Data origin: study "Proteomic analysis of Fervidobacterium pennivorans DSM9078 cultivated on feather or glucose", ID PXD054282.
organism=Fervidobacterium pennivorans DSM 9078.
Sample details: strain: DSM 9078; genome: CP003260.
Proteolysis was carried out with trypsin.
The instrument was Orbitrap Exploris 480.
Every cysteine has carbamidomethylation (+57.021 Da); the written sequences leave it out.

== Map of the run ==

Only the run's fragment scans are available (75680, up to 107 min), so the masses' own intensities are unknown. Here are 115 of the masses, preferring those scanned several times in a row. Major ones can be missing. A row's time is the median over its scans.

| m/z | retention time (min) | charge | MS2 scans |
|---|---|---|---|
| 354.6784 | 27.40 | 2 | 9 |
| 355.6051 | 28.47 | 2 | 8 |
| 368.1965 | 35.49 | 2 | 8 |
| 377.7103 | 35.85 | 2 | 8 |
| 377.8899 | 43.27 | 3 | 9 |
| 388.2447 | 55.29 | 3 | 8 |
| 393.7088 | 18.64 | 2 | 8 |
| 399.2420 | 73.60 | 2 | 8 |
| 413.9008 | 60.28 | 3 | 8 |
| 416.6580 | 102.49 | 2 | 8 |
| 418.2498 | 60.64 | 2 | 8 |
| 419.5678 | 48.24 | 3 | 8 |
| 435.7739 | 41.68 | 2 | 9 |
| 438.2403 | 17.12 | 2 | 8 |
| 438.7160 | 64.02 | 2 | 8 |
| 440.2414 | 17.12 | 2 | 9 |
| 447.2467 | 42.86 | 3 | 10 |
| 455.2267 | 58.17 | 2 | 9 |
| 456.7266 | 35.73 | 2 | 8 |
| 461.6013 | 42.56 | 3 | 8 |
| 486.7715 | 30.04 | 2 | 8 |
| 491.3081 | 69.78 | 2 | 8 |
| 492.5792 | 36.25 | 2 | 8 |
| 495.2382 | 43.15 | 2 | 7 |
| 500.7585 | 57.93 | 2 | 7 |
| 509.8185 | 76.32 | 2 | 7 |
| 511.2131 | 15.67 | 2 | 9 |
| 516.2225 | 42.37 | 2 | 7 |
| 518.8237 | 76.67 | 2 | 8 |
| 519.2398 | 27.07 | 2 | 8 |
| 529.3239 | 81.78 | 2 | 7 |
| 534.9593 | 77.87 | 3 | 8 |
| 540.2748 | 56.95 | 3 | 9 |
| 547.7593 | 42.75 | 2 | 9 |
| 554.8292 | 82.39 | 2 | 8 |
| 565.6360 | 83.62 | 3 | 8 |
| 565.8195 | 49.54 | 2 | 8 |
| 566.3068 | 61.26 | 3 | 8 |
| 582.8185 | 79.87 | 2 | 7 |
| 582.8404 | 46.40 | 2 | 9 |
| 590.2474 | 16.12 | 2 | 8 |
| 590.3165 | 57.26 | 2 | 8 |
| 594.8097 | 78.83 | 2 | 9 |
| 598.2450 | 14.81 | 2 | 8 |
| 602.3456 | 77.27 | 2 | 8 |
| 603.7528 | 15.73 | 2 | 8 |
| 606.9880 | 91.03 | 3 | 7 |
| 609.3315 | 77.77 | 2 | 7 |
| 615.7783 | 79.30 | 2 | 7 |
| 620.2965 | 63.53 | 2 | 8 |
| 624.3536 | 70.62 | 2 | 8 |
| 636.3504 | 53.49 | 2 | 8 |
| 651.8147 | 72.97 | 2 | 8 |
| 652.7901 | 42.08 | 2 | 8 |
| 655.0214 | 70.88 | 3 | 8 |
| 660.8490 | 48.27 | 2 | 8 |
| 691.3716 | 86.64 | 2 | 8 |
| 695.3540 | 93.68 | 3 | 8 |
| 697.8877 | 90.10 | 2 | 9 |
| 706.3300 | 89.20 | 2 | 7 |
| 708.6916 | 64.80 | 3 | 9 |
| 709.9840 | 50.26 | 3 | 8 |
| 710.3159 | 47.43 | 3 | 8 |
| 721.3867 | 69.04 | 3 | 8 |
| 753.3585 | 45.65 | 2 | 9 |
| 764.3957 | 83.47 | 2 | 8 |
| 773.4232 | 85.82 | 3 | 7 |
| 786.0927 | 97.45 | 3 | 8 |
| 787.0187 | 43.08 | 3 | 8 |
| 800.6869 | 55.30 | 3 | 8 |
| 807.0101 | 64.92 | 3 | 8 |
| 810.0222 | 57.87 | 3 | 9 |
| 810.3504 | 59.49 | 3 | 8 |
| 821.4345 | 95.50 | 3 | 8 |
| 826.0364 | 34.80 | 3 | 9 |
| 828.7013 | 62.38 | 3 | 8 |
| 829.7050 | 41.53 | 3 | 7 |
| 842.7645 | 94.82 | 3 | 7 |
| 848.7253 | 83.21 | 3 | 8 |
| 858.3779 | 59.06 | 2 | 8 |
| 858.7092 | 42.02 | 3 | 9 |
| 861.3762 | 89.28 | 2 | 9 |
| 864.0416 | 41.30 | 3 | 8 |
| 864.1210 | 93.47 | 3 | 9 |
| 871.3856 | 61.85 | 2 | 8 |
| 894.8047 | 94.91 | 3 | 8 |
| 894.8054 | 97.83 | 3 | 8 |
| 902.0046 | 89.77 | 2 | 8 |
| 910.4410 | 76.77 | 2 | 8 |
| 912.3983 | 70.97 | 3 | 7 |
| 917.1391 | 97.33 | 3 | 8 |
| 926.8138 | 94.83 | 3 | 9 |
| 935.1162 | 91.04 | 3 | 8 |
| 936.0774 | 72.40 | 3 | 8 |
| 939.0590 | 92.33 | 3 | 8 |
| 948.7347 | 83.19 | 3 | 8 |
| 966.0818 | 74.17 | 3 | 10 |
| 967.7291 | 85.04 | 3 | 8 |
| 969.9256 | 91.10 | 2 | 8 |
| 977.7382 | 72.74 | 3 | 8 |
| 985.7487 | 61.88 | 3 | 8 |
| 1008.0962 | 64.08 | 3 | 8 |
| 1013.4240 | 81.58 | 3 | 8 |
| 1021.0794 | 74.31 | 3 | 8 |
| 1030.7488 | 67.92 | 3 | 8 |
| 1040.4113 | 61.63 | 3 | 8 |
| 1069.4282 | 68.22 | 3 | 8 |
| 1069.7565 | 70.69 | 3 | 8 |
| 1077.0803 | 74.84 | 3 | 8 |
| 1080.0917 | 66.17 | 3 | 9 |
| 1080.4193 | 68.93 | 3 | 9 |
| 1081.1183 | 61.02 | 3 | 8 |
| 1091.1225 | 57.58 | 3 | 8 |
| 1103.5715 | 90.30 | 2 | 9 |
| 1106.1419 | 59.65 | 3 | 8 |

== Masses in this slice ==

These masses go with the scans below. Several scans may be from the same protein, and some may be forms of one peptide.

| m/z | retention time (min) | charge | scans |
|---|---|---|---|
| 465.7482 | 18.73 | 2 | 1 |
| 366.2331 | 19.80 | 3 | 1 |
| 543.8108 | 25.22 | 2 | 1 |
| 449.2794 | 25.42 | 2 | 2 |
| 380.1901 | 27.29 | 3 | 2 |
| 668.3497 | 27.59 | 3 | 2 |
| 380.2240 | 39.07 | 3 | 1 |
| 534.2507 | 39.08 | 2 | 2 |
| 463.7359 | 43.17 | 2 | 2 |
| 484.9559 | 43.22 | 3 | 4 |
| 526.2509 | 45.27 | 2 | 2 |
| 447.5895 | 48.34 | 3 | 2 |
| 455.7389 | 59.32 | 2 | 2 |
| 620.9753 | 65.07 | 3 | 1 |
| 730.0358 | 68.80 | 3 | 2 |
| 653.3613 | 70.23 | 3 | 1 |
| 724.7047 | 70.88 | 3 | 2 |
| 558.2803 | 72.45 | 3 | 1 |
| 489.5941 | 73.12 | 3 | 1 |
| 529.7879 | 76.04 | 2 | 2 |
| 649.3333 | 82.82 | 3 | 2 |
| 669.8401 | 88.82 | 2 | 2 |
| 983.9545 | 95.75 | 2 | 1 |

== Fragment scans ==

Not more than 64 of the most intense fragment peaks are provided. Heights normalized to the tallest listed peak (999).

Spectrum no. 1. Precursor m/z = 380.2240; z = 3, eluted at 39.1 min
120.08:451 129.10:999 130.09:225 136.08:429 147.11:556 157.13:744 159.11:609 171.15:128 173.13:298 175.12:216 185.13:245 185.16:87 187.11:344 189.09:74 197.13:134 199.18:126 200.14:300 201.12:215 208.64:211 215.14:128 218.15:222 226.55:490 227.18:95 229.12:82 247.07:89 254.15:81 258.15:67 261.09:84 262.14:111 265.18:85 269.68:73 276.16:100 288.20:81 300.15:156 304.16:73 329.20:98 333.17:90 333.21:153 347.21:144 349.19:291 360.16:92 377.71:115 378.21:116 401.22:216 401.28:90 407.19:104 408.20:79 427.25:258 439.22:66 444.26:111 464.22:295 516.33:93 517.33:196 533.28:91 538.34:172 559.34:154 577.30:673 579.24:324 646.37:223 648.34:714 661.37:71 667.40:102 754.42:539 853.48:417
Candidate: VSVVSEHILR (0.99)
Fragment ions:
ion	m/z
a2	159.11
y1	175.12
b2	187.11
y4++	269.68
y2	288.20
y6++	377.71
y3	401.28
y7++	427.25
y4	538.34
y6	754.42
y7	853.48

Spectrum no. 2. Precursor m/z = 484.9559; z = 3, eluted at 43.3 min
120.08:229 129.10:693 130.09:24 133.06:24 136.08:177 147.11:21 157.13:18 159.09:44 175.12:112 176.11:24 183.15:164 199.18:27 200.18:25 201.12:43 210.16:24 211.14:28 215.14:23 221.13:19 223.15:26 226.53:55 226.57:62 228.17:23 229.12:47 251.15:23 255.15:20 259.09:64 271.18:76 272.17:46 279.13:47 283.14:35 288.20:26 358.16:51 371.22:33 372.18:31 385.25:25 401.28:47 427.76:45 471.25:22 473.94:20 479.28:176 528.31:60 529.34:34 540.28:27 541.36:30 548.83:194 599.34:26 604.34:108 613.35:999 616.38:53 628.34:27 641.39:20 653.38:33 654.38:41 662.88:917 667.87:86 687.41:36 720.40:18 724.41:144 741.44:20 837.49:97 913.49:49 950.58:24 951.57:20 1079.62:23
Candidate: KVEEIIAERLPR (0.99)
Fragment ions:
ion	m/z
y1	175.12
a2	200.18
internal VE-CO	201.12
b2-H2O	210.16
b2-NH3	211.14
b2	228.17
internal VE	229.12
y2-NH3	255.15
internal EE	259.09
y4++	271.18
y2	272.17
internal VEE	358.16
y6++	371.22
internal EEI	372.18
y3	385.25
y7++	427.76
p-NH3+++	479.28
y4	541.36
y9++	548.83
b5	599.34
y10-H2O++	604.34
y10++	613.35
y5-NH3	653.38
y11++	662.88
y6-NH3	724.41
y6	741.44
y7-NH3	837.49
y8-NH3	950.58
y9-NH3	1079.62
Probable co-eluting peptide: FTKYPEASQIIR, charge 3, m/z 484.93; its peaks: y2 288.20, y3 401.28, y4 529.34, b4 540.28, y5 616.38, y6 687.41

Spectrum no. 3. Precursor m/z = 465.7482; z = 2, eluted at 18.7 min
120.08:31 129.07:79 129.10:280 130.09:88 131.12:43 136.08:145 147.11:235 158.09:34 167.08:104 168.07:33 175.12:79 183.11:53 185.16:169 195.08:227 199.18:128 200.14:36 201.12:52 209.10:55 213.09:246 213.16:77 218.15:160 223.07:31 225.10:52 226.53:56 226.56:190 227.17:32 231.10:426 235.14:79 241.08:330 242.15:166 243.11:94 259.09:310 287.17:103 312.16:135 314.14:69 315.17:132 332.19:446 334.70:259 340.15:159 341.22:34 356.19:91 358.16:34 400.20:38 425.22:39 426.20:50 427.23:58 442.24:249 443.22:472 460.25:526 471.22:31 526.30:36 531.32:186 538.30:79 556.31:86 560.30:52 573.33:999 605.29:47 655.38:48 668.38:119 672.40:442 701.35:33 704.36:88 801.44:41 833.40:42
Candidate: EEVLQNAK (0.50); or EEVIQNAK (0.50)
Leucine and isoleucine cannot be told apart here.
Fragment ions, taking the likeliest candidate:
ion	m/z
y1-H2O	129.10
y1-NH3	130.09
y1	147.11
internal VL-CO	185.16
y2-H2O	200.14
y2-NH3	201.12
internal VL	213.16
y2	218.15
a2	231.10
b2-H2O	241.08
internal LQ	242.15
internal QN	243.11
b2	259.09
y5++	287.17
internal QNA	314.14
y3-NH3	315.17
y3	332.19
b3-H2O	340.15
internal VLQ	341.22
internal LQN	356.19
b3	358.16
internal LQNA	427.23
y4-H2O	442.24
y4-NH3	443.22
y4	460.25
y5-NH3	556.31
y5	573.33
y6-NH3	655.38
y6	672.40
y7	801.44

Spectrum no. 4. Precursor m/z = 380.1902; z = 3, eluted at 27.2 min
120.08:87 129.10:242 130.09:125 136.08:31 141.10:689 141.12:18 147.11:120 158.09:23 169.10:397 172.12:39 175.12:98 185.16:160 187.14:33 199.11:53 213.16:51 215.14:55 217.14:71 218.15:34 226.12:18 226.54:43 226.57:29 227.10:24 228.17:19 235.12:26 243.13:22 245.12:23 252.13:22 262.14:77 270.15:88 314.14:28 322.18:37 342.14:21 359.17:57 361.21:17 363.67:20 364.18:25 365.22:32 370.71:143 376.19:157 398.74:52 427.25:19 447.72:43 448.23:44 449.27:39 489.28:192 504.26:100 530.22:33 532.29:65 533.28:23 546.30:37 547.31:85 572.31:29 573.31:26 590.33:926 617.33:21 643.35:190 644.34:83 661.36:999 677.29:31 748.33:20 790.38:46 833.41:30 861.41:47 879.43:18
Candidate: MLEREDFAK (0.90)
Fragment ions:
ion	m/z
imm F	120.08
y1-H2O	129.10
y1-NH3	130.09
y1	147.11
a2	217.14
y2	218.15
y3	365.22
y7++	447.72
y8++	504.26

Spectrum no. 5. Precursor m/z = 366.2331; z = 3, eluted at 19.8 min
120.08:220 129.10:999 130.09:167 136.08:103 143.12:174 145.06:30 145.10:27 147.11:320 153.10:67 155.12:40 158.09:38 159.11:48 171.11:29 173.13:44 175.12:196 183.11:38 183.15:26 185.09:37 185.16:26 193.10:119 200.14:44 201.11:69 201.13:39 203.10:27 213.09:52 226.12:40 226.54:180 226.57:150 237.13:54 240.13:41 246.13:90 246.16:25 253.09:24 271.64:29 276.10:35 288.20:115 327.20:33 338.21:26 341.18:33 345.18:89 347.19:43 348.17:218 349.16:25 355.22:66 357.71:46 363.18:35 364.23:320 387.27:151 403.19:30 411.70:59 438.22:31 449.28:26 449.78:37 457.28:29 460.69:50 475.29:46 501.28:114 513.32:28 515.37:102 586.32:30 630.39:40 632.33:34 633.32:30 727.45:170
Candidate: AKGLPDKVIR (0.99)
Fragment ions:
ion	m/z
b3-H2O++	120.08
y1-NH3	158.09
y1	175.12
b2-NH3	183.11
b2	200.14
b3-NH3	240.13
y2	288.20
internal PDK	341.18
y6-H2O++	355.22
y6++	364.23
y3	387.27
y8++	449.28
y4	515.37
y5	630.39
y6	727.45

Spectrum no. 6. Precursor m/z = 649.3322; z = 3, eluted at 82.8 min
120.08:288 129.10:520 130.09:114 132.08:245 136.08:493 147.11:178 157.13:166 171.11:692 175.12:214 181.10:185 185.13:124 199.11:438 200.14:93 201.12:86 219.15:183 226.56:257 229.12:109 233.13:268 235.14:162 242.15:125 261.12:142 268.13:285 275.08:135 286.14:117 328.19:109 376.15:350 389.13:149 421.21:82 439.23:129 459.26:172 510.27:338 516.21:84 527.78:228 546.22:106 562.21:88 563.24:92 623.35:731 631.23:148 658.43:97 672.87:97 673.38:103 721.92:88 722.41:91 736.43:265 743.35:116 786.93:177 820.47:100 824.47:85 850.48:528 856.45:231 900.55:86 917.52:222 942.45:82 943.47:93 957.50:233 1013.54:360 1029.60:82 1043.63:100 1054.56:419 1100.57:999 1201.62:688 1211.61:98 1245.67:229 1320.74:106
Candidate: NCVDLVSEEELLERLK (0.90)
Fragment ions:
ion	m/z
y1-H2O	129.10
y1-NH3	130.09
y1	147.11
y3-NH3++	200.14
b2	275.08
y5	658.43
y11++	672.87
y11++ M+1	673.38
y13++	786.93
y7	900.55
y8	1029.60
y10	1245.67

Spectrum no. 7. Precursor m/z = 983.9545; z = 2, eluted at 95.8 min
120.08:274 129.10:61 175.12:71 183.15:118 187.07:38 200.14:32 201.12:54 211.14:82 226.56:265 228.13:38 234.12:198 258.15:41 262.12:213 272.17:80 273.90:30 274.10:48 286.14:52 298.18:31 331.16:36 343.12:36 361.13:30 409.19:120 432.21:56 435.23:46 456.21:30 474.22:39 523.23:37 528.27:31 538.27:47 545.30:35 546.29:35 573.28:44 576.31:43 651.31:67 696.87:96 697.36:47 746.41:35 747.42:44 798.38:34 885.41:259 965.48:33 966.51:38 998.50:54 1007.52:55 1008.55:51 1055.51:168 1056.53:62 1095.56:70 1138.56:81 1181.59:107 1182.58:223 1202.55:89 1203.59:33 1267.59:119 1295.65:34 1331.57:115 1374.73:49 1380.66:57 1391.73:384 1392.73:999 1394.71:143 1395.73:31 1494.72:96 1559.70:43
Candidate: NFFNLEM(ox)GISFSEYPR (0.99)
Fragment ions:
ion	m/z
imm F	120.08
y1	175.12
a2	234.12
internal GIS	258.15
b2	262.12
y2	272.17
b3	409.19
y3	435.23
b4	523.23
y9++	528.27
y5	651.31
y6	798.38
y7	885.41
y8	998.50
y9	1055.51
y10	1202.55
y11-CH4SO	1267.59
y11	1331.57
y13-CH4SO	1494.72

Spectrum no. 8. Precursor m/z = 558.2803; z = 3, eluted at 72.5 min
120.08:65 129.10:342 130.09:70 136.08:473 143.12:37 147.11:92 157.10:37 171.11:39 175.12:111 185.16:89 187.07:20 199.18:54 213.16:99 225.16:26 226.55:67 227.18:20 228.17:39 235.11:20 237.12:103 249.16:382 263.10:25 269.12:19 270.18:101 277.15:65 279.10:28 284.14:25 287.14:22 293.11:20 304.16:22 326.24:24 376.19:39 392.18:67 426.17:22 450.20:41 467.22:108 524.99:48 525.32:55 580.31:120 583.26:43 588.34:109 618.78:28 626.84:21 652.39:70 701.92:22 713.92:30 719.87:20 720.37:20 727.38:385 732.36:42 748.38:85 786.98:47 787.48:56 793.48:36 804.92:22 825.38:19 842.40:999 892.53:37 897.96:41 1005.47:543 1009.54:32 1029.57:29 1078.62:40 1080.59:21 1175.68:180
Candidate: TYAEQAFMILDKDK (0.60)
Fragment ions:
ion	m/z
imm F	120.08
y1-H2O	129.10
y1-NH3	130.09
imm Y	136.08
y1	147.11
a2	237.12
y8	1009.54
y9	1080.59
Probable co-eluting peptide: VGLVKPWVFRPFVK, charge 3, m/z 558.01; its peaks: b2 157.10, b3 270.18, y6 793.48, y8 1078.62, y9 1175.68

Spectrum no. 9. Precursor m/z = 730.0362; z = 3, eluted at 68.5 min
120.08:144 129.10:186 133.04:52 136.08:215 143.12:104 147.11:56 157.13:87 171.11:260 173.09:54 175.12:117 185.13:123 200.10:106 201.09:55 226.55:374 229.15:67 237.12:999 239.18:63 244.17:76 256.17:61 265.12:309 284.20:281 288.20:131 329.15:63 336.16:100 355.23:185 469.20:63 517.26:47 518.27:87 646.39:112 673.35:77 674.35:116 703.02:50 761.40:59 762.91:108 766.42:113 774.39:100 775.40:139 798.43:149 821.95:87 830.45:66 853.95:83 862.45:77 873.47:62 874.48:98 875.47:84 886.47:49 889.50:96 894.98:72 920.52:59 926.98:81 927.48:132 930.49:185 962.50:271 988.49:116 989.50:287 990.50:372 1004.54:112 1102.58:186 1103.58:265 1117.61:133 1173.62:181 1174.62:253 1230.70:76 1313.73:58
Candidate: TYAEQAFM(ox)ILDKDKTEIR (0.99)
Fragment ions:
ion	m/z
imm F	120.08
imm Y	136.08
y1	175.12
a2	237.12
b2	265.12
y2	288.20
internal AEQ	329.15
b3	336.16
y5	646.39
y6	761.40
y12++	762.91
y13-CH4SO++	766.42
y13++	798.43
y14-CH4SO++	830.45
y14-NH3++	853.95
y14++	862.45
y7	889.50
y15-CH4SO++	894.98
y15++	926.98
y15++ M+1	927.48
y16-CH4SO++	930.49
y16++	962.50
y8	1004.54
y9	1117.61
y10	1230.70

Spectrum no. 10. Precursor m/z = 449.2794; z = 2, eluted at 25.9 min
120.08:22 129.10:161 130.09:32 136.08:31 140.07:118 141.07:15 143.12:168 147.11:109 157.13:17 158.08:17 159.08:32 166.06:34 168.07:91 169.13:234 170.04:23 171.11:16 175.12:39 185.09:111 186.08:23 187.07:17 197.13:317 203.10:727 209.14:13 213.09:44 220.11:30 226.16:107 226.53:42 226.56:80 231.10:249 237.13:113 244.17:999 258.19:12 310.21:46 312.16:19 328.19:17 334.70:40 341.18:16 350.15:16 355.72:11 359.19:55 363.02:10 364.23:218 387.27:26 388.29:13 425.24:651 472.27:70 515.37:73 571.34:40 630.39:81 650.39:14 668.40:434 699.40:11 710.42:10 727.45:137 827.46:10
Compared with scan 5, the neutral mass is about 199.13 Da lighter. Shared peaks include scan 5's y1, y3, y4, y5, y6 and y6++.
Candidate: GLPDKVIR (0.80)
Fragment ions:
ion	m/z
a2	143.12
b2	171.11
y1	175.12
y4++	258.19
y6++	364.23
y3	387.27
y4	515.37
y5	630.39
y6-NH3	710.42
y6	727.45

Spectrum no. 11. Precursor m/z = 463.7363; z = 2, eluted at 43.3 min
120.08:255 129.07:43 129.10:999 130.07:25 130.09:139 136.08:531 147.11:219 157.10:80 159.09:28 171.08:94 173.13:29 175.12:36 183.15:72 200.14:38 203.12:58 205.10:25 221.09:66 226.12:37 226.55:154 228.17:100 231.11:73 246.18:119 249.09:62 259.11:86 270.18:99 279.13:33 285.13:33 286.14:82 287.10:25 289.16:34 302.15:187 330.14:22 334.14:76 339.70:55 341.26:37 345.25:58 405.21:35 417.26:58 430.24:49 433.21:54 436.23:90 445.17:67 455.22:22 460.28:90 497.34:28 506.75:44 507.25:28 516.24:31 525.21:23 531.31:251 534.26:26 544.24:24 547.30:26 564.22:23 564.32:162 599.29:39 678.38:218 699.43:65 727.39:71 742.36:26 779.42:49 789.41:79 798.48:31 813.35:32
Candidate: M(ox)TFADVVK (0.99)
Fragment ions:
ion	m/z
imm F	120.08
y1-H2O	129.10
y1-NH3	130.09
y1	147.11
a2	221.09
y2-H2O	228.17
y2	246.18
b2	249.09
internal ADV	286.14
internal FAD	334.14
y6++	339.70
y3	345.25
internal FADV	433.21
p-NH3++	455.22
y4	460.28
y5	531.31
b5-H2O	564.22
y6	678.38
y7	779.42

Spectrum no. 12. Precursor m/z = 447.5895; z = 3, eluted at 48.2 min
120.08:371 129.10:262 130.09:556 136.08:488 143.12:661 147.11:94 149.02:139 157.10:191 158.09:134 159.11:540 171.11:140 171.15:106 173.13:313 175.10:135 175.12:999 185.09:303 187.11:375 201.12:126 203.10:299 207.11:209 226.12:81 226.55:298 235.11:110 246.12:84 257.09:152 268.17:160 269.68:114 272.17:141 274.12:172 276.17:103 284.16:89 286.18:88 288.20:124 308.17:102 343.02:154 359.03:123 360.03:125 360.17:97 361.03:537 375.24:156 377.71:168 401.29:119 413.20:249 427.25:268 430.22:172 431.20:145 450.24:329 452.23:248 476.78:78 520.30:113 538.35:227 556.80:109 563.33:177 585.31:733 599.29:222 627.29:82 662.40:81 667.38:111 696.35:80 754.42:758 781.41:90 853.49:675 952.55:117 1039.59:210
Compared with scan 1, the neutral mass is about 202.10 Da heavier. Recurring here: that scan's y2, y3, y4, y4++, y6, y6++, y7 and y7++.
Candidate: TTVSVVSEHILR (0.99)
Fragment ions:
ion	m/z
y1-NH3	158.09
y1	175.12
b2-H2O	185.09
b2	203.10
internal VSV-H2O	268.17
y4++	269.68
b3-H2O	284.16
internal VSV	286.18
y2	288.20
y6++	377.71
y3	401.29
y7++	427.25
y8++	476.78
y9++	520.30
y4	538.35
y5	667.38
y6	754.42
y7	853.49
y8	952.55
y9	1039.59

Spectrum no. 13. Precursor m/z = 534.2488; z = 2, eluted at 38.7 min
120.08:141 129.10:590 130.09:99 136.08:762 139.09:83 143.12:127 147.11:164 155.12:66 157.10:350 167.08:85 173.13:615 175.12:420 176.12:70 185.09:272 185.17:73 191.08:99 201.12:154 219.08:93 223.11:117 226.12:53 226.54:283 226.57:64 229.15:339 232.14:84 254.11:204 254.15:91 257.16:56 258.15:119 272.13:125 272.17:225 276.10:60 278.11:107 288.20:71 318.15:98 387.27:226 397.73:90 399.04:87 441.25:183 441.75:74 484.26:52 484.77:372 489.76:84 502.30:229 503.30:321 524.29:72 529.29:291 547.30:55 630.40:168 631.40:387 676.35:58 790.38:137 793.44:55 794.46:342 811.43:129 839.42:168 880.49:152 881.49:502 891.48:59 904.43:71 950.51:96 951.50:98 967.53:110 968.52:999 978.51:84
Candidate: YNNEW(ox)LGR (0.40)
Fragment ions:
ion	m/z
imm Y	136.08
y1	175.12
y1 M+1	176.12
y2	232.14
b2	278.11
y4-H2O	529.29
y4	547.30
y5	676.35
y6	790.38
y7	904.43

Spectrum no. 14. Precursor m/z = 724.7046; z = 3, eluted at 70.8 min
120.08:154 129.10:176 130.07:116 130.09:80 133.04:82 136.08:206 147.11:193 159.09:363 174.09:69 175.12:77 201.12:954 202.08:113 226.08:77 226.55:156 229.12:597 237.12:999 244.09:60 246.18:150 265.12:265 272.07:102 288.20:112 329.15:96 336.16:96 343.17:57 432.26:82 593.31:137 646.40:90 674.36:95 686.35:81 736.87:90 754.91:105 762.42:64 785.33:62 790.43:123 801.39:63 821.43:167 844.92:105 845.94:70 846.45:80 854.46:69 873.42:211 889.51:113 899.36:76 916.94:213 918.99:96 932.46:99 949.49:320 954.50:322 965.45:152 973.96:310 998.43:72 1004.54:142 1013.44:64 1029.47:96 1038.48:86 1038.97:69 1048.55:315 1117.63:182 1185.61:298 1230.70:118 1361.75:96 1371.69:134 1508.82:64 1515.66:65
Compared with scan 9, this peptide measures about 15.99 Da lighter. Shared peaks include scan 9's b3, y1, y2, y5, y7, y8, y9 and y10. Shifted by that mass, divided by the ion's charge: that scan's y12++ to 754.91, y13++ to 790.43, y14++ to 854.46, y15++ to 918.99, y16++ to 954.50.
Candidate: TYAEQAFMILDKDKTEIR (0.99)
Fragment ions:
ion	m/z
imm F	120.08
imm Y	136.08
y1	175.12
a2	237.12
b2	265.12
y2	288.20
internal AEQ	329.15
b3	336.16
y5	646.40
y12++	754.91
y13++	790.43
y14-NH3++	845.94
y14-NH3++ M+1	846.45
y14++	854.46
y7	889.51
y15++	918.99
y16++	954.50
y8	1004.54
y9	1117.63
y10	1230.70
y11	1361.75
y12	1508.82
Probable co-eluting peptide: VENSGSETWHVQFNQWVK, charge 3, m/z 725.68; its peaks: y1 147.11, b2 229.12, y2 246.18, y3 432.26, y5 674.36, y6 821.43, y7 949.49, y8 1048.55, y9 1185.61, y10 1371.69

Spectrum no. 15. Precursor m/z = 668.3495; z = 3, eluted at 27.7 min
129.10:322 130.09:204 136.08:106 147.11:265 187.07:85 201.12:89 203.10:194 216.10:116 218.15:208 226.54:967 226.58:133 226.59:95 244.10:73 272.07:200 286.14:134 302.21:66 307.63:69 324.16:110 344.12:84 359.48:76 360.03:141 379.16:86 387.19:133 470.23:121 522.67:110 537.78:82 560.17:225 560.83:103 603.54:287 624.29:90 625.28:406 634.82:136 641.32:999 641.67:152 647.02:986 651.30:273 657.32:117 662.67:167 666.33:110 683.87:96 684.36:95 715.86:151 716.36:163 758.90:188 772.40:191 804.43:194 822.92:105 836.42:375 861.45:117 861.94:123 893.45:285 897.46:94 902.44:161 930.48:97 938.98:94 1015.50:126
Candidate: NTTRPM(ox)LSREEVLQNAK (0.99)
Fragment ions:
ion	m/z
y1-H2O	129.10
y1-NH3	130.09
y1	147.11
y2-NH3	201.12
b2	216.10
y2	218.15
p-CH4SO+++	647.02
b11-H2O++	657.32
p-NH3+++	662.67
b11++	666.33
b12++	715.86
b12++ M+1	716.36
b13++	772.40
b14++	836.42
b15++	893.45
y8	930.48

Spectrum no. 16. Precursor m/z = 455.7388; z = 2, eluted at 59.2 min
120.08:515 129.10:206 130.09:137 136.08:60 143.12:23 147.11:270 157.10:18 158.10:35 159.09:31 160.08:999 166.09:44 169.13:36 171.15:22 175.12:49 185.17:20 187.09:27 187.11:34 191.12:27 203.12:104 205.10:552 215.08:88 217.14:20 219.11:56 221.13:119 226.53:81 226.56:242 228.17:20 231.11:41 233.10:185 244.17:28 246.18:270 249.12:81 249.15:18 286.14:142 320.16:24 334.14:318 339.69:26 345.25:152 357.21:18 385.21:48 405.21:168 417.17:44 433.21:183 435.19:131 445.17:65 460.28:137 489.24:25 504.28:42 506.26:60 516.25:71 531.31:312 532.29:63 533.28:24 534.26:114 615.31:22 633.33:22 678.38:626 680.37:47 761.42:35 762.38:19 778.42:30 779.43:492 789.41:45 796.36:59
Against scan 11, the neutral mass is about 16.00 Da lighter. Recurring here: scan 11's y1, y2, y3, y4, y5, y6, y6++ and y7. Shifted by that mass: that scan's b2 to 233.10.
Candidate: MTFADVVK (0.99)
Fragment ions:
ion	m/z
imm F	120.08
y1-H2O	129.10
y1-NH3	130.09
y1	147.11
internal FA-CO	191.12
a2	205.10
b2-H2O	215.08
internal FA	219.11
internal TF-CO	221.13
y2-H2O	228.17
internal TF-H2O	231.11
b2	233.10
y2	246.18
internal TF	249.12
internal ADV	286.14
internal TFA	320.16
internal FAD	334.14
y6++	339.69
y3	345.25
internal ADVV	385.21
internal FADV	433.21
internal TFAD	435.19
y4	460.28
y5	531.31
y6	678.38
y7-H2O	761.42
y7	779.43

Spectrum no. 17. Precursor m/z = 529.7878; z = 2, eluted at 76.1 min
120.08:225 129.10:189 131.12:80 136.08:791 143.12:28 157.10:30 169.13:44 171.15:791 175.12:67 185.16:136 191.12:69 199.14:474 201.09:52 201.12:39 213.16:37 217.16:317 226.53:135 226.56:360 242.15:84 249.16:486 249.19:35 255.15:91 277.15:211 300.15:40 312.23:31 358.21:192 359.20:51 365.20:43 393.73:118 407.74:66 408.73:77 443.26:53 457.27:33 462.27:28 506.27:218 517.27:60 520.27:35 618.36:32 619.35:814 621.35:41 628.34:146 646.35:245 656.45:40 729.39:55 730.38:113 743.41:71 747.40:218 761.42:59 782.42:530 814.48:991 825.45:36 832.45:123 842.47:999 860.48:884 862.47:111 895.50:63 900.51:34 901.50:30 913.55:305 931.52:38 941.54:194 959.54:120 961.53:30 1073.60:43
Candidate: YLYLFSPR (0.99)
Fragment ions:
ion	m/z
imm F	120.08
imm Y	136.08
y1	175.12
a2	249.16
y2-NH3	255.15
b2	277.15
y3	359.20
y4	506.27
y5	619.35
y6	782.42
y7	895.50

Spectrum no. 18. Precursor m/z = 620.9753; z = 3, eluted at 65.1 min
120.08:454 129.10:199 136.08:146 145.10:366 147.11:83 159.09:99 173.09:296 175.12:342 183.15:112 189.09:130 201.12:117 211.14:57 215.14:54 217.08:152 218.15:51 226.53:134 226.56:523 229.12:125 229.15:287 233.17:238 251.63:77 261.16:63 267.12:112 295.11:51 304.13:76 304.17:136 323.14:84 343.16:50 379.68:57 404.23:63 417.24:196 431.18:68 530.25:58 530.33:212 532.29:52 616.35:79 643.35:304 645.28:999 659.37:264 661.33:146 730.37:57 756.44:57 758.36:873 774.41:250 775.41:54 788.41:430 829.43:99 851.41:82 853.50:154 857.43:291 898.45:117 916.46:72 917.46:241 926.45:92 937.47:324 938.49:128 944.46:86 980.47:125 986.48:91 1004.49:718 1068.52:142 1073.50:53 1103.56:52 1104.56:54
Candidate: RNCVDLVSEEELLER (0.99)
Fragment ions:
ion	m/z
y1	175.12
internal SE-CO	189.09
internal DL-CO	201.12
internal SE	217.08
internal DL	229.12
b5++	323.14
b6++	379.68
y3	417.24
b3	431.18
b4	530.25
y4	530.33
b5	645.28
y5	659.37
b6	758.36
y6	788.41
a7	829.43
b7	857.43
a8	916.46
y7	917.46
b8-H2O	926.45
b8	944.46
y8-H2O	986.48
y8	1004.49
b9	1073.50
y9	1103.56
y9 M+1	1104.56

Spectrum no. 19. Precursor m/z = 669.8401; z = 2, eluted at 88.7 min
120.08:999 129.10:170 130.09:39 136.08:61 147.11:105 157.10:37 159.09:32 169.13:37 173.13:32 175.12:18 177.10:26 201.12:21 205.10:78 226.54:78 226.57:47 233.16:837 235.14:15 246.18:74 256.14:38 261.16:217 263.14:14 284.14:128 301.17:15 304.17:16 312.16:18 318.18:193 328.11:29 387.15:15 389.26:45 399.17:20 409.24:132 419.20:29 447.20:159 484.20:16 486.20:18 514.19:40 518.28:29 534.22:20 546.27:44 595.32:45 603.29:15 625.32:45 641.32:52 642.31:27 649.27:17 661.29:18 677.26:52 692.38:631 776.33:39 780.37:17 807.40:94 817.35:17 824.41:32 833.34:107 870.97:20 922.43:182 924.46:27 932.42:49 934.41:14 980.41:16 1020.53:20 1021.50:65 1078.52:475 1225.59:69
Candidate: LFGVDDPWYVK (0.99)
Fragment ions:
ion	m/z
imm F	120.08
y1-H2O	129.10
y1-NH3	130.09
imm Y	136.08
y1	147.11
internal GV	157.10
imm W	159.09
internal FG-CO	177.10
internal FG	205.10
a2	233.16
internal YV-CO	235.14
y2	246.18
internal PW-CO	256.14
b2	261.16
internal YV	263.14
internal PW	284.14
internal FGV	304.17
b3	318.18
internal DDP	328.11
internal GVDD	387.15
internal DPW	399.17
y3	409.24
internal PWY	447.20
internal DDPW	514.19
internal PWYV	546.27
y4	595.32
y5	692.38
y6	807.40
y7	922.43
y8	1021.50
y9	1078.52
y10	1225.59

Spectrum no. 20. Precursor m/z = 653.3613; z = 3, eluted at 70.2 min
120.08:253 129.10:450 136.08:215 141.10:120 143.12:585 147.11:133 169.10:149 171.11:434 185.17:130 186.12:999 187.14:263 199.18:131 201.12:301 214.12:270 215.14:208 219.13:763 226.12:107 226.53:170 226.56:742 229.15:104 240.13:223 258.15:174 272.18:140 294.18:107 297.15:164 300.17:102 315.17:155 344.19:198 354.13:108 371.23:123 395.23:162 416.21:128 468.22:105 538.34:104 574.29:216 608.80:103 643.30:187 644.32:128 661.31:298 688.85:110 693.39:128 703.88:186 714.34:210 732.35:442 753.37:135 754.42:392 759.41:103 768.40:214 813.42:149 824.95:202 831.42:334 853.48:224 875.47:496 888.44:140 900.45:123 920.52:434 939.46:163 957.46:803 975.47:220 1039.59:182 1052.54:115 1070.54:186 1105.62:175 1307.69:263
Compared with scan 12, this peptide measures about 617.32 Da heavier. The peaks in common include that scan's y4, y6, y7 and y9.
Candidate: IDNFKTTVSVVSEHILR (0.90)
Fragment ions:
ion	m/z
imm F	120.08
a2	201.12
a3	315.17
y4	538.34
y6	754.42
y7	853.48
y9	1039.59

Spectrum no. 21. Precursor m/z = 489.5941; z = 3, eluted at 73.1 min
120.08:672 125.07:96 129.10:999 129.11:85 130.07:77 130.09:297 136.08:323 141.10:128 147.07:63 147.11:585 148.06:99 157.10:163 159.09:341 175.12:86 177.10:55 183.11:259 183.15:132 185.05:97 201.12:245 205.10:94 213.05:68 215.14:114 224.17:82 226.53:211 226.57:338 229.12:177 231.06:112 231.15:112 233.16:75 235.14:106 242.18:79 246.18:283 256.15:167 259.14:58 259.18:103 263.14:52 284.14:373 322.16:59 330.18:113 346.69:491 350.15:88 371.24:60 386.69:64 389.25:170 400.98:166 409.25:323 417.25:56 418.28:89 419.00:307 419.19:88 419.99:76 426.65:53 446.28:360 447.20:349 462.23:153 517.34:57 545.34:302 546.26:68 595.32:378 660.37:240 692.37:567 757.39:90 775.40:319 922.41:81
Against scan 19, the neutral mass is about 128.09 Da heavier. The peaks in common include scan 19's y1, y2, y3, y4 and y5. Shifted by that mass: scan 19's b2 to 389.25 (b3 here), b3 to 446.28 (b4 here).
Candidate: KLFGVDDPWYVK (0.99)
Fragment ions:
ion	m/z
imm F	120.08
y1-H2O	129.10
y1-NH3	130.09
imm Y	136.08
y1	147.11
internal GV	157.10
imm W	159.09
internal FG-CO	177.10
internal FG	205.10
b2-H2O	224.17
internal DD	231.06
internal YV-CO	235.14
b2	242.18
y2	246.18
internal PW-CO	256.15
internal YV	263.14
internal PW	284.14
internal WY-CO	322.16
y5++	346.69
internal WY	350.15
b3-H2O	371.24
b3	389.25
y3	409.25
internal LFGV	417.25
a4	418.28
internal FGVD	419.19
b4	446.28
internal PWY	447.20
b5	545.34
y4	595.32
b6	660.37
y5	692.37
b7-H2O	757.39
b7	775.40

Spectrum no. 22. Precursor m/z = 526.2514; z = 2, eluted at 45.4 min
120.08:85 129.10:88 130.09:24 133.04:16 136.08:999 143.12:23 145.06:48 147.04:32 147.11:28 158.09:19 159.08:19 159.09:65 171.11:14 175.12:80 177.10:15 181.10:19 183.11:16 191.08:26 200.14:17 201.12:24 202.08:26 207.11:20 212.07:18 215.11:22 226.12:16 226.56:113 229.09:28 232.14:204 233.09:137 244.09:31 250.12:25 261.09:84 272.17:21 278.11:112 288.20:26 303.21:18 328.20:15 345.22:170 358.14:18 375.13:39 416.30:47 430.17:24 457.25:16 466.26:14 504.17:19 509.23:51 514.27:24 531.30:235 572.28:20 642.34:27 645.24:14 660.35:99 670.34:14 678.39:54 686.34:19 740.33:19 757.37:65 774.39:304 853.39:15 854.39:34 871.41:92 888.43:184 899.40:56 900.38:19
Candidate: YNNEWLGR (0.99)
Fragment ions:
ion	m/z
imm Y	136.08
internal LG-CO	143.12
y1-NH3	158.09
imm W	159.09
internal LG	171.11
y1	175.12
y2-NH3	215.11
internal NN	229.09
y2	232.14
internal NE	244.09
a2	250.12
b2-NH3	261.09
b2	278.11
y3-NH3	328.20
y3	345.22
internal NNE	358.14
b3-NH3	375.13
internal NEW	430.17
b4-NH3	504.17
y4-NH3	514.27
y4	531.30
y5-H2O	642.34
y5	660.35
y6	774.39
y7-NH3	871.41
y7	888.43

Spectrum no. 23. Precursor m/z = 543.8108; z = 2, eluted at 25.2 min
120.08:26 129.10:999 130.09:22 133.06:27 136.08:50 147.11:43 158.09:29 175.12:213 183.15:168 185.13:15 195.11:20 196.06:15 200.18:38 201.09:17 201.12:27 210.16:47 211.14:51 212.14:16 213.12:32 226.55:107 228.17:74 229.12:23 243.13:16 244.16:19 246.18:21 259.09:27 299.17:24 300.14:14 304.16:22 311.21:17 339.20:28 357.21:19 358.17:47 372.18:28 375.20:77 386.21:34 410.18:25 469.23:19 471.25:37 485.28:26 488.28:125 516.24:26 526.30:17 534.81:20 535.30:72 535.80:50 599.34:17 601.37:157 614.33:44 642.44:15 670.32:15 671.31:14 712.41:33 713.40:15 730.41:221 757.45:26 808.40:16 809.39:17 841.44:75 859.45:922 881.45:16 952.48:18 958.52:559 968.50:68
Relative to scan 2, the neutral mass is about 366.24 Da lighter. Shared peaks include scan 2's b2, b5 and y1. Shifted by that mass: that scan's y6 to 375.20 (y3 here).
Candidate: KVEEIIAER (0.99)
Fragment ions:
ion	m/z
y1-NH3	158.09
y1	175.12
internal IA	185.13
a2	200.18
internal AE	201.09
internal VE-CO	201.12
b2-H2O	210.16
b2-NH3	211.14
b2	228.17
internal VE	229.12
internal EI	243.13
internal EE	259.09
y2	304.16
b3-H2O	339.20
b3	357.21
y3-NH3	358.17
internal EEI	372.18
y3	375.20
b4-NH3	469.23
y4	488.28
p-H2O++	534.81
p-NH3++	535.30
b5	599.34
y5	601.37
y6	730.41
y7-H2O	841.44
y7	859.45
y8	958.52

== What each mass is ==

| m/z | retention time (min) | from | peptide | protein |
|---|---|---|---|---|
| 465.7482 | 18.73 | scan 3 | EEVLQNAK (I or L uncertain) | tyrS |
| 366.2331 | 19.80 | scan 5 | AKGLPDKVIR | ABC-type dipeptide/oligopeptide/nickel transport system, permease component (H9UDD7) |
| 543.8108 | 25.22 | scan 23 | KVEEIIAER | ABC-type dipeptide/oligopeptide/nickel transport system, permease component (H9UDD7) |
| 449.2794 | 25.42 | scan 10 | GLPDKVIR (uncertain) | ABC-type dipeptide/oligopeptide/nickel transport system, permease component (H9UDD7), if the peptide is right |
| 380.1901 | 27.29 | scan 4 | MLEREDFAK | tyrS |
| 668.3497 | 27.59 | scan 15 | NTTRPM(ox)LSREEVLQNAK | tyrS |
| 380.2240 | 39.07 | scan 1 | VSVVSEHILR | tyrS |
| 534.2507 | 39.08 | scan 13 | YNNEW(ox)LGR (only a guess) | tyrS, if the peptide is right |
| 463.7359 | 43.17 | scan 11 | M(ox)TFADVVK | tyrS |
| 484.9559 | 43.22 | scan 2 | KVEEIIAERLPR | ABC-type dipeptide/oligopeptide/nickel transport system, permease component (H9UDD7) |
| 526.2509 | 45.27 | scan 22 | YNNEWLGR | tyrS |
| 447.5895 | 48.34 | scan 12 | TTVSVVSEHILR | tyrS |
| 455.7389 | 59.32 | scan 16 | MTFADVVK | tyrS |
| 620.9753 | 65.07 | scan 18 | RNCVDLVSEEELLER | tyrS |
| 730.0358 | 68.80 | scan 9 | TYAEQAFM(ox)ILDKDKTEIR | tyrS |
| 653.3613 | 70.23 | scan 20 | IDNFKTTVSVVSEHILR | tyrS |
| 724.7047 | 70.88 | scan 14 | TYAEQAFMILDKDKTEIR | tyrS |
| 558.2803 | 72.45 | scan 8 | TYAEQAFMILDKDK (uncertain) | tyrS, if the peptide is right |
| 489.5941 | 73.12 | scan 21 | KLFGVDDPWYVK | ABC-type dipeptide/oligopeptide/nickel transport system, permease component (H9UDD7) |
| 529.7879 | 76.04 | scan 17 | YLYLFSPR | ABC-type dipeptide/oligopeptide/nickel transport system, permease component (H9UDD7) |
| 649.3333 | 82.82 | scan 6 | NCVDLVSEEELLERLK | tyrS |
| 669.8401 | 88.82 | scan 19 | LFGVDDPWYVK | ABC-type dipeptide/oligopeptide/nickel transport system, permease component (H9UDD7) |
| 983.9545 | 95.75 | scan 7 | NFFNLEM(ox)GISFSEYPR | ABC-type dipeptide/oligopeptide/nickel transport system, permease component (H9UDD7) |

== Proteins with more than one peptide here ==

- Scans 1, 3, 4, 6, 9, 11, 12, 14, 15, 16, 18, 20 and 22: 11 peptides of Tyrosine--tRNA ligase (tyrS, H9UEM8). These scans cover residues 17-33, 90-140, 150-158 and 373-389 of its 404 residues. Scans 8 and 13 may belong here too.
- Scans 2, 5, 7, 17, 19, 21 and 23: 7 peptides of ABC-type dipeptide/oligopeptide/nickel transport system, permease component (Ferpe_1461, H9UDD7). These scans cover residues 50-57, 130-141, 148-175 and 364-373 of its 459 residues. Scan 10 may belong here too.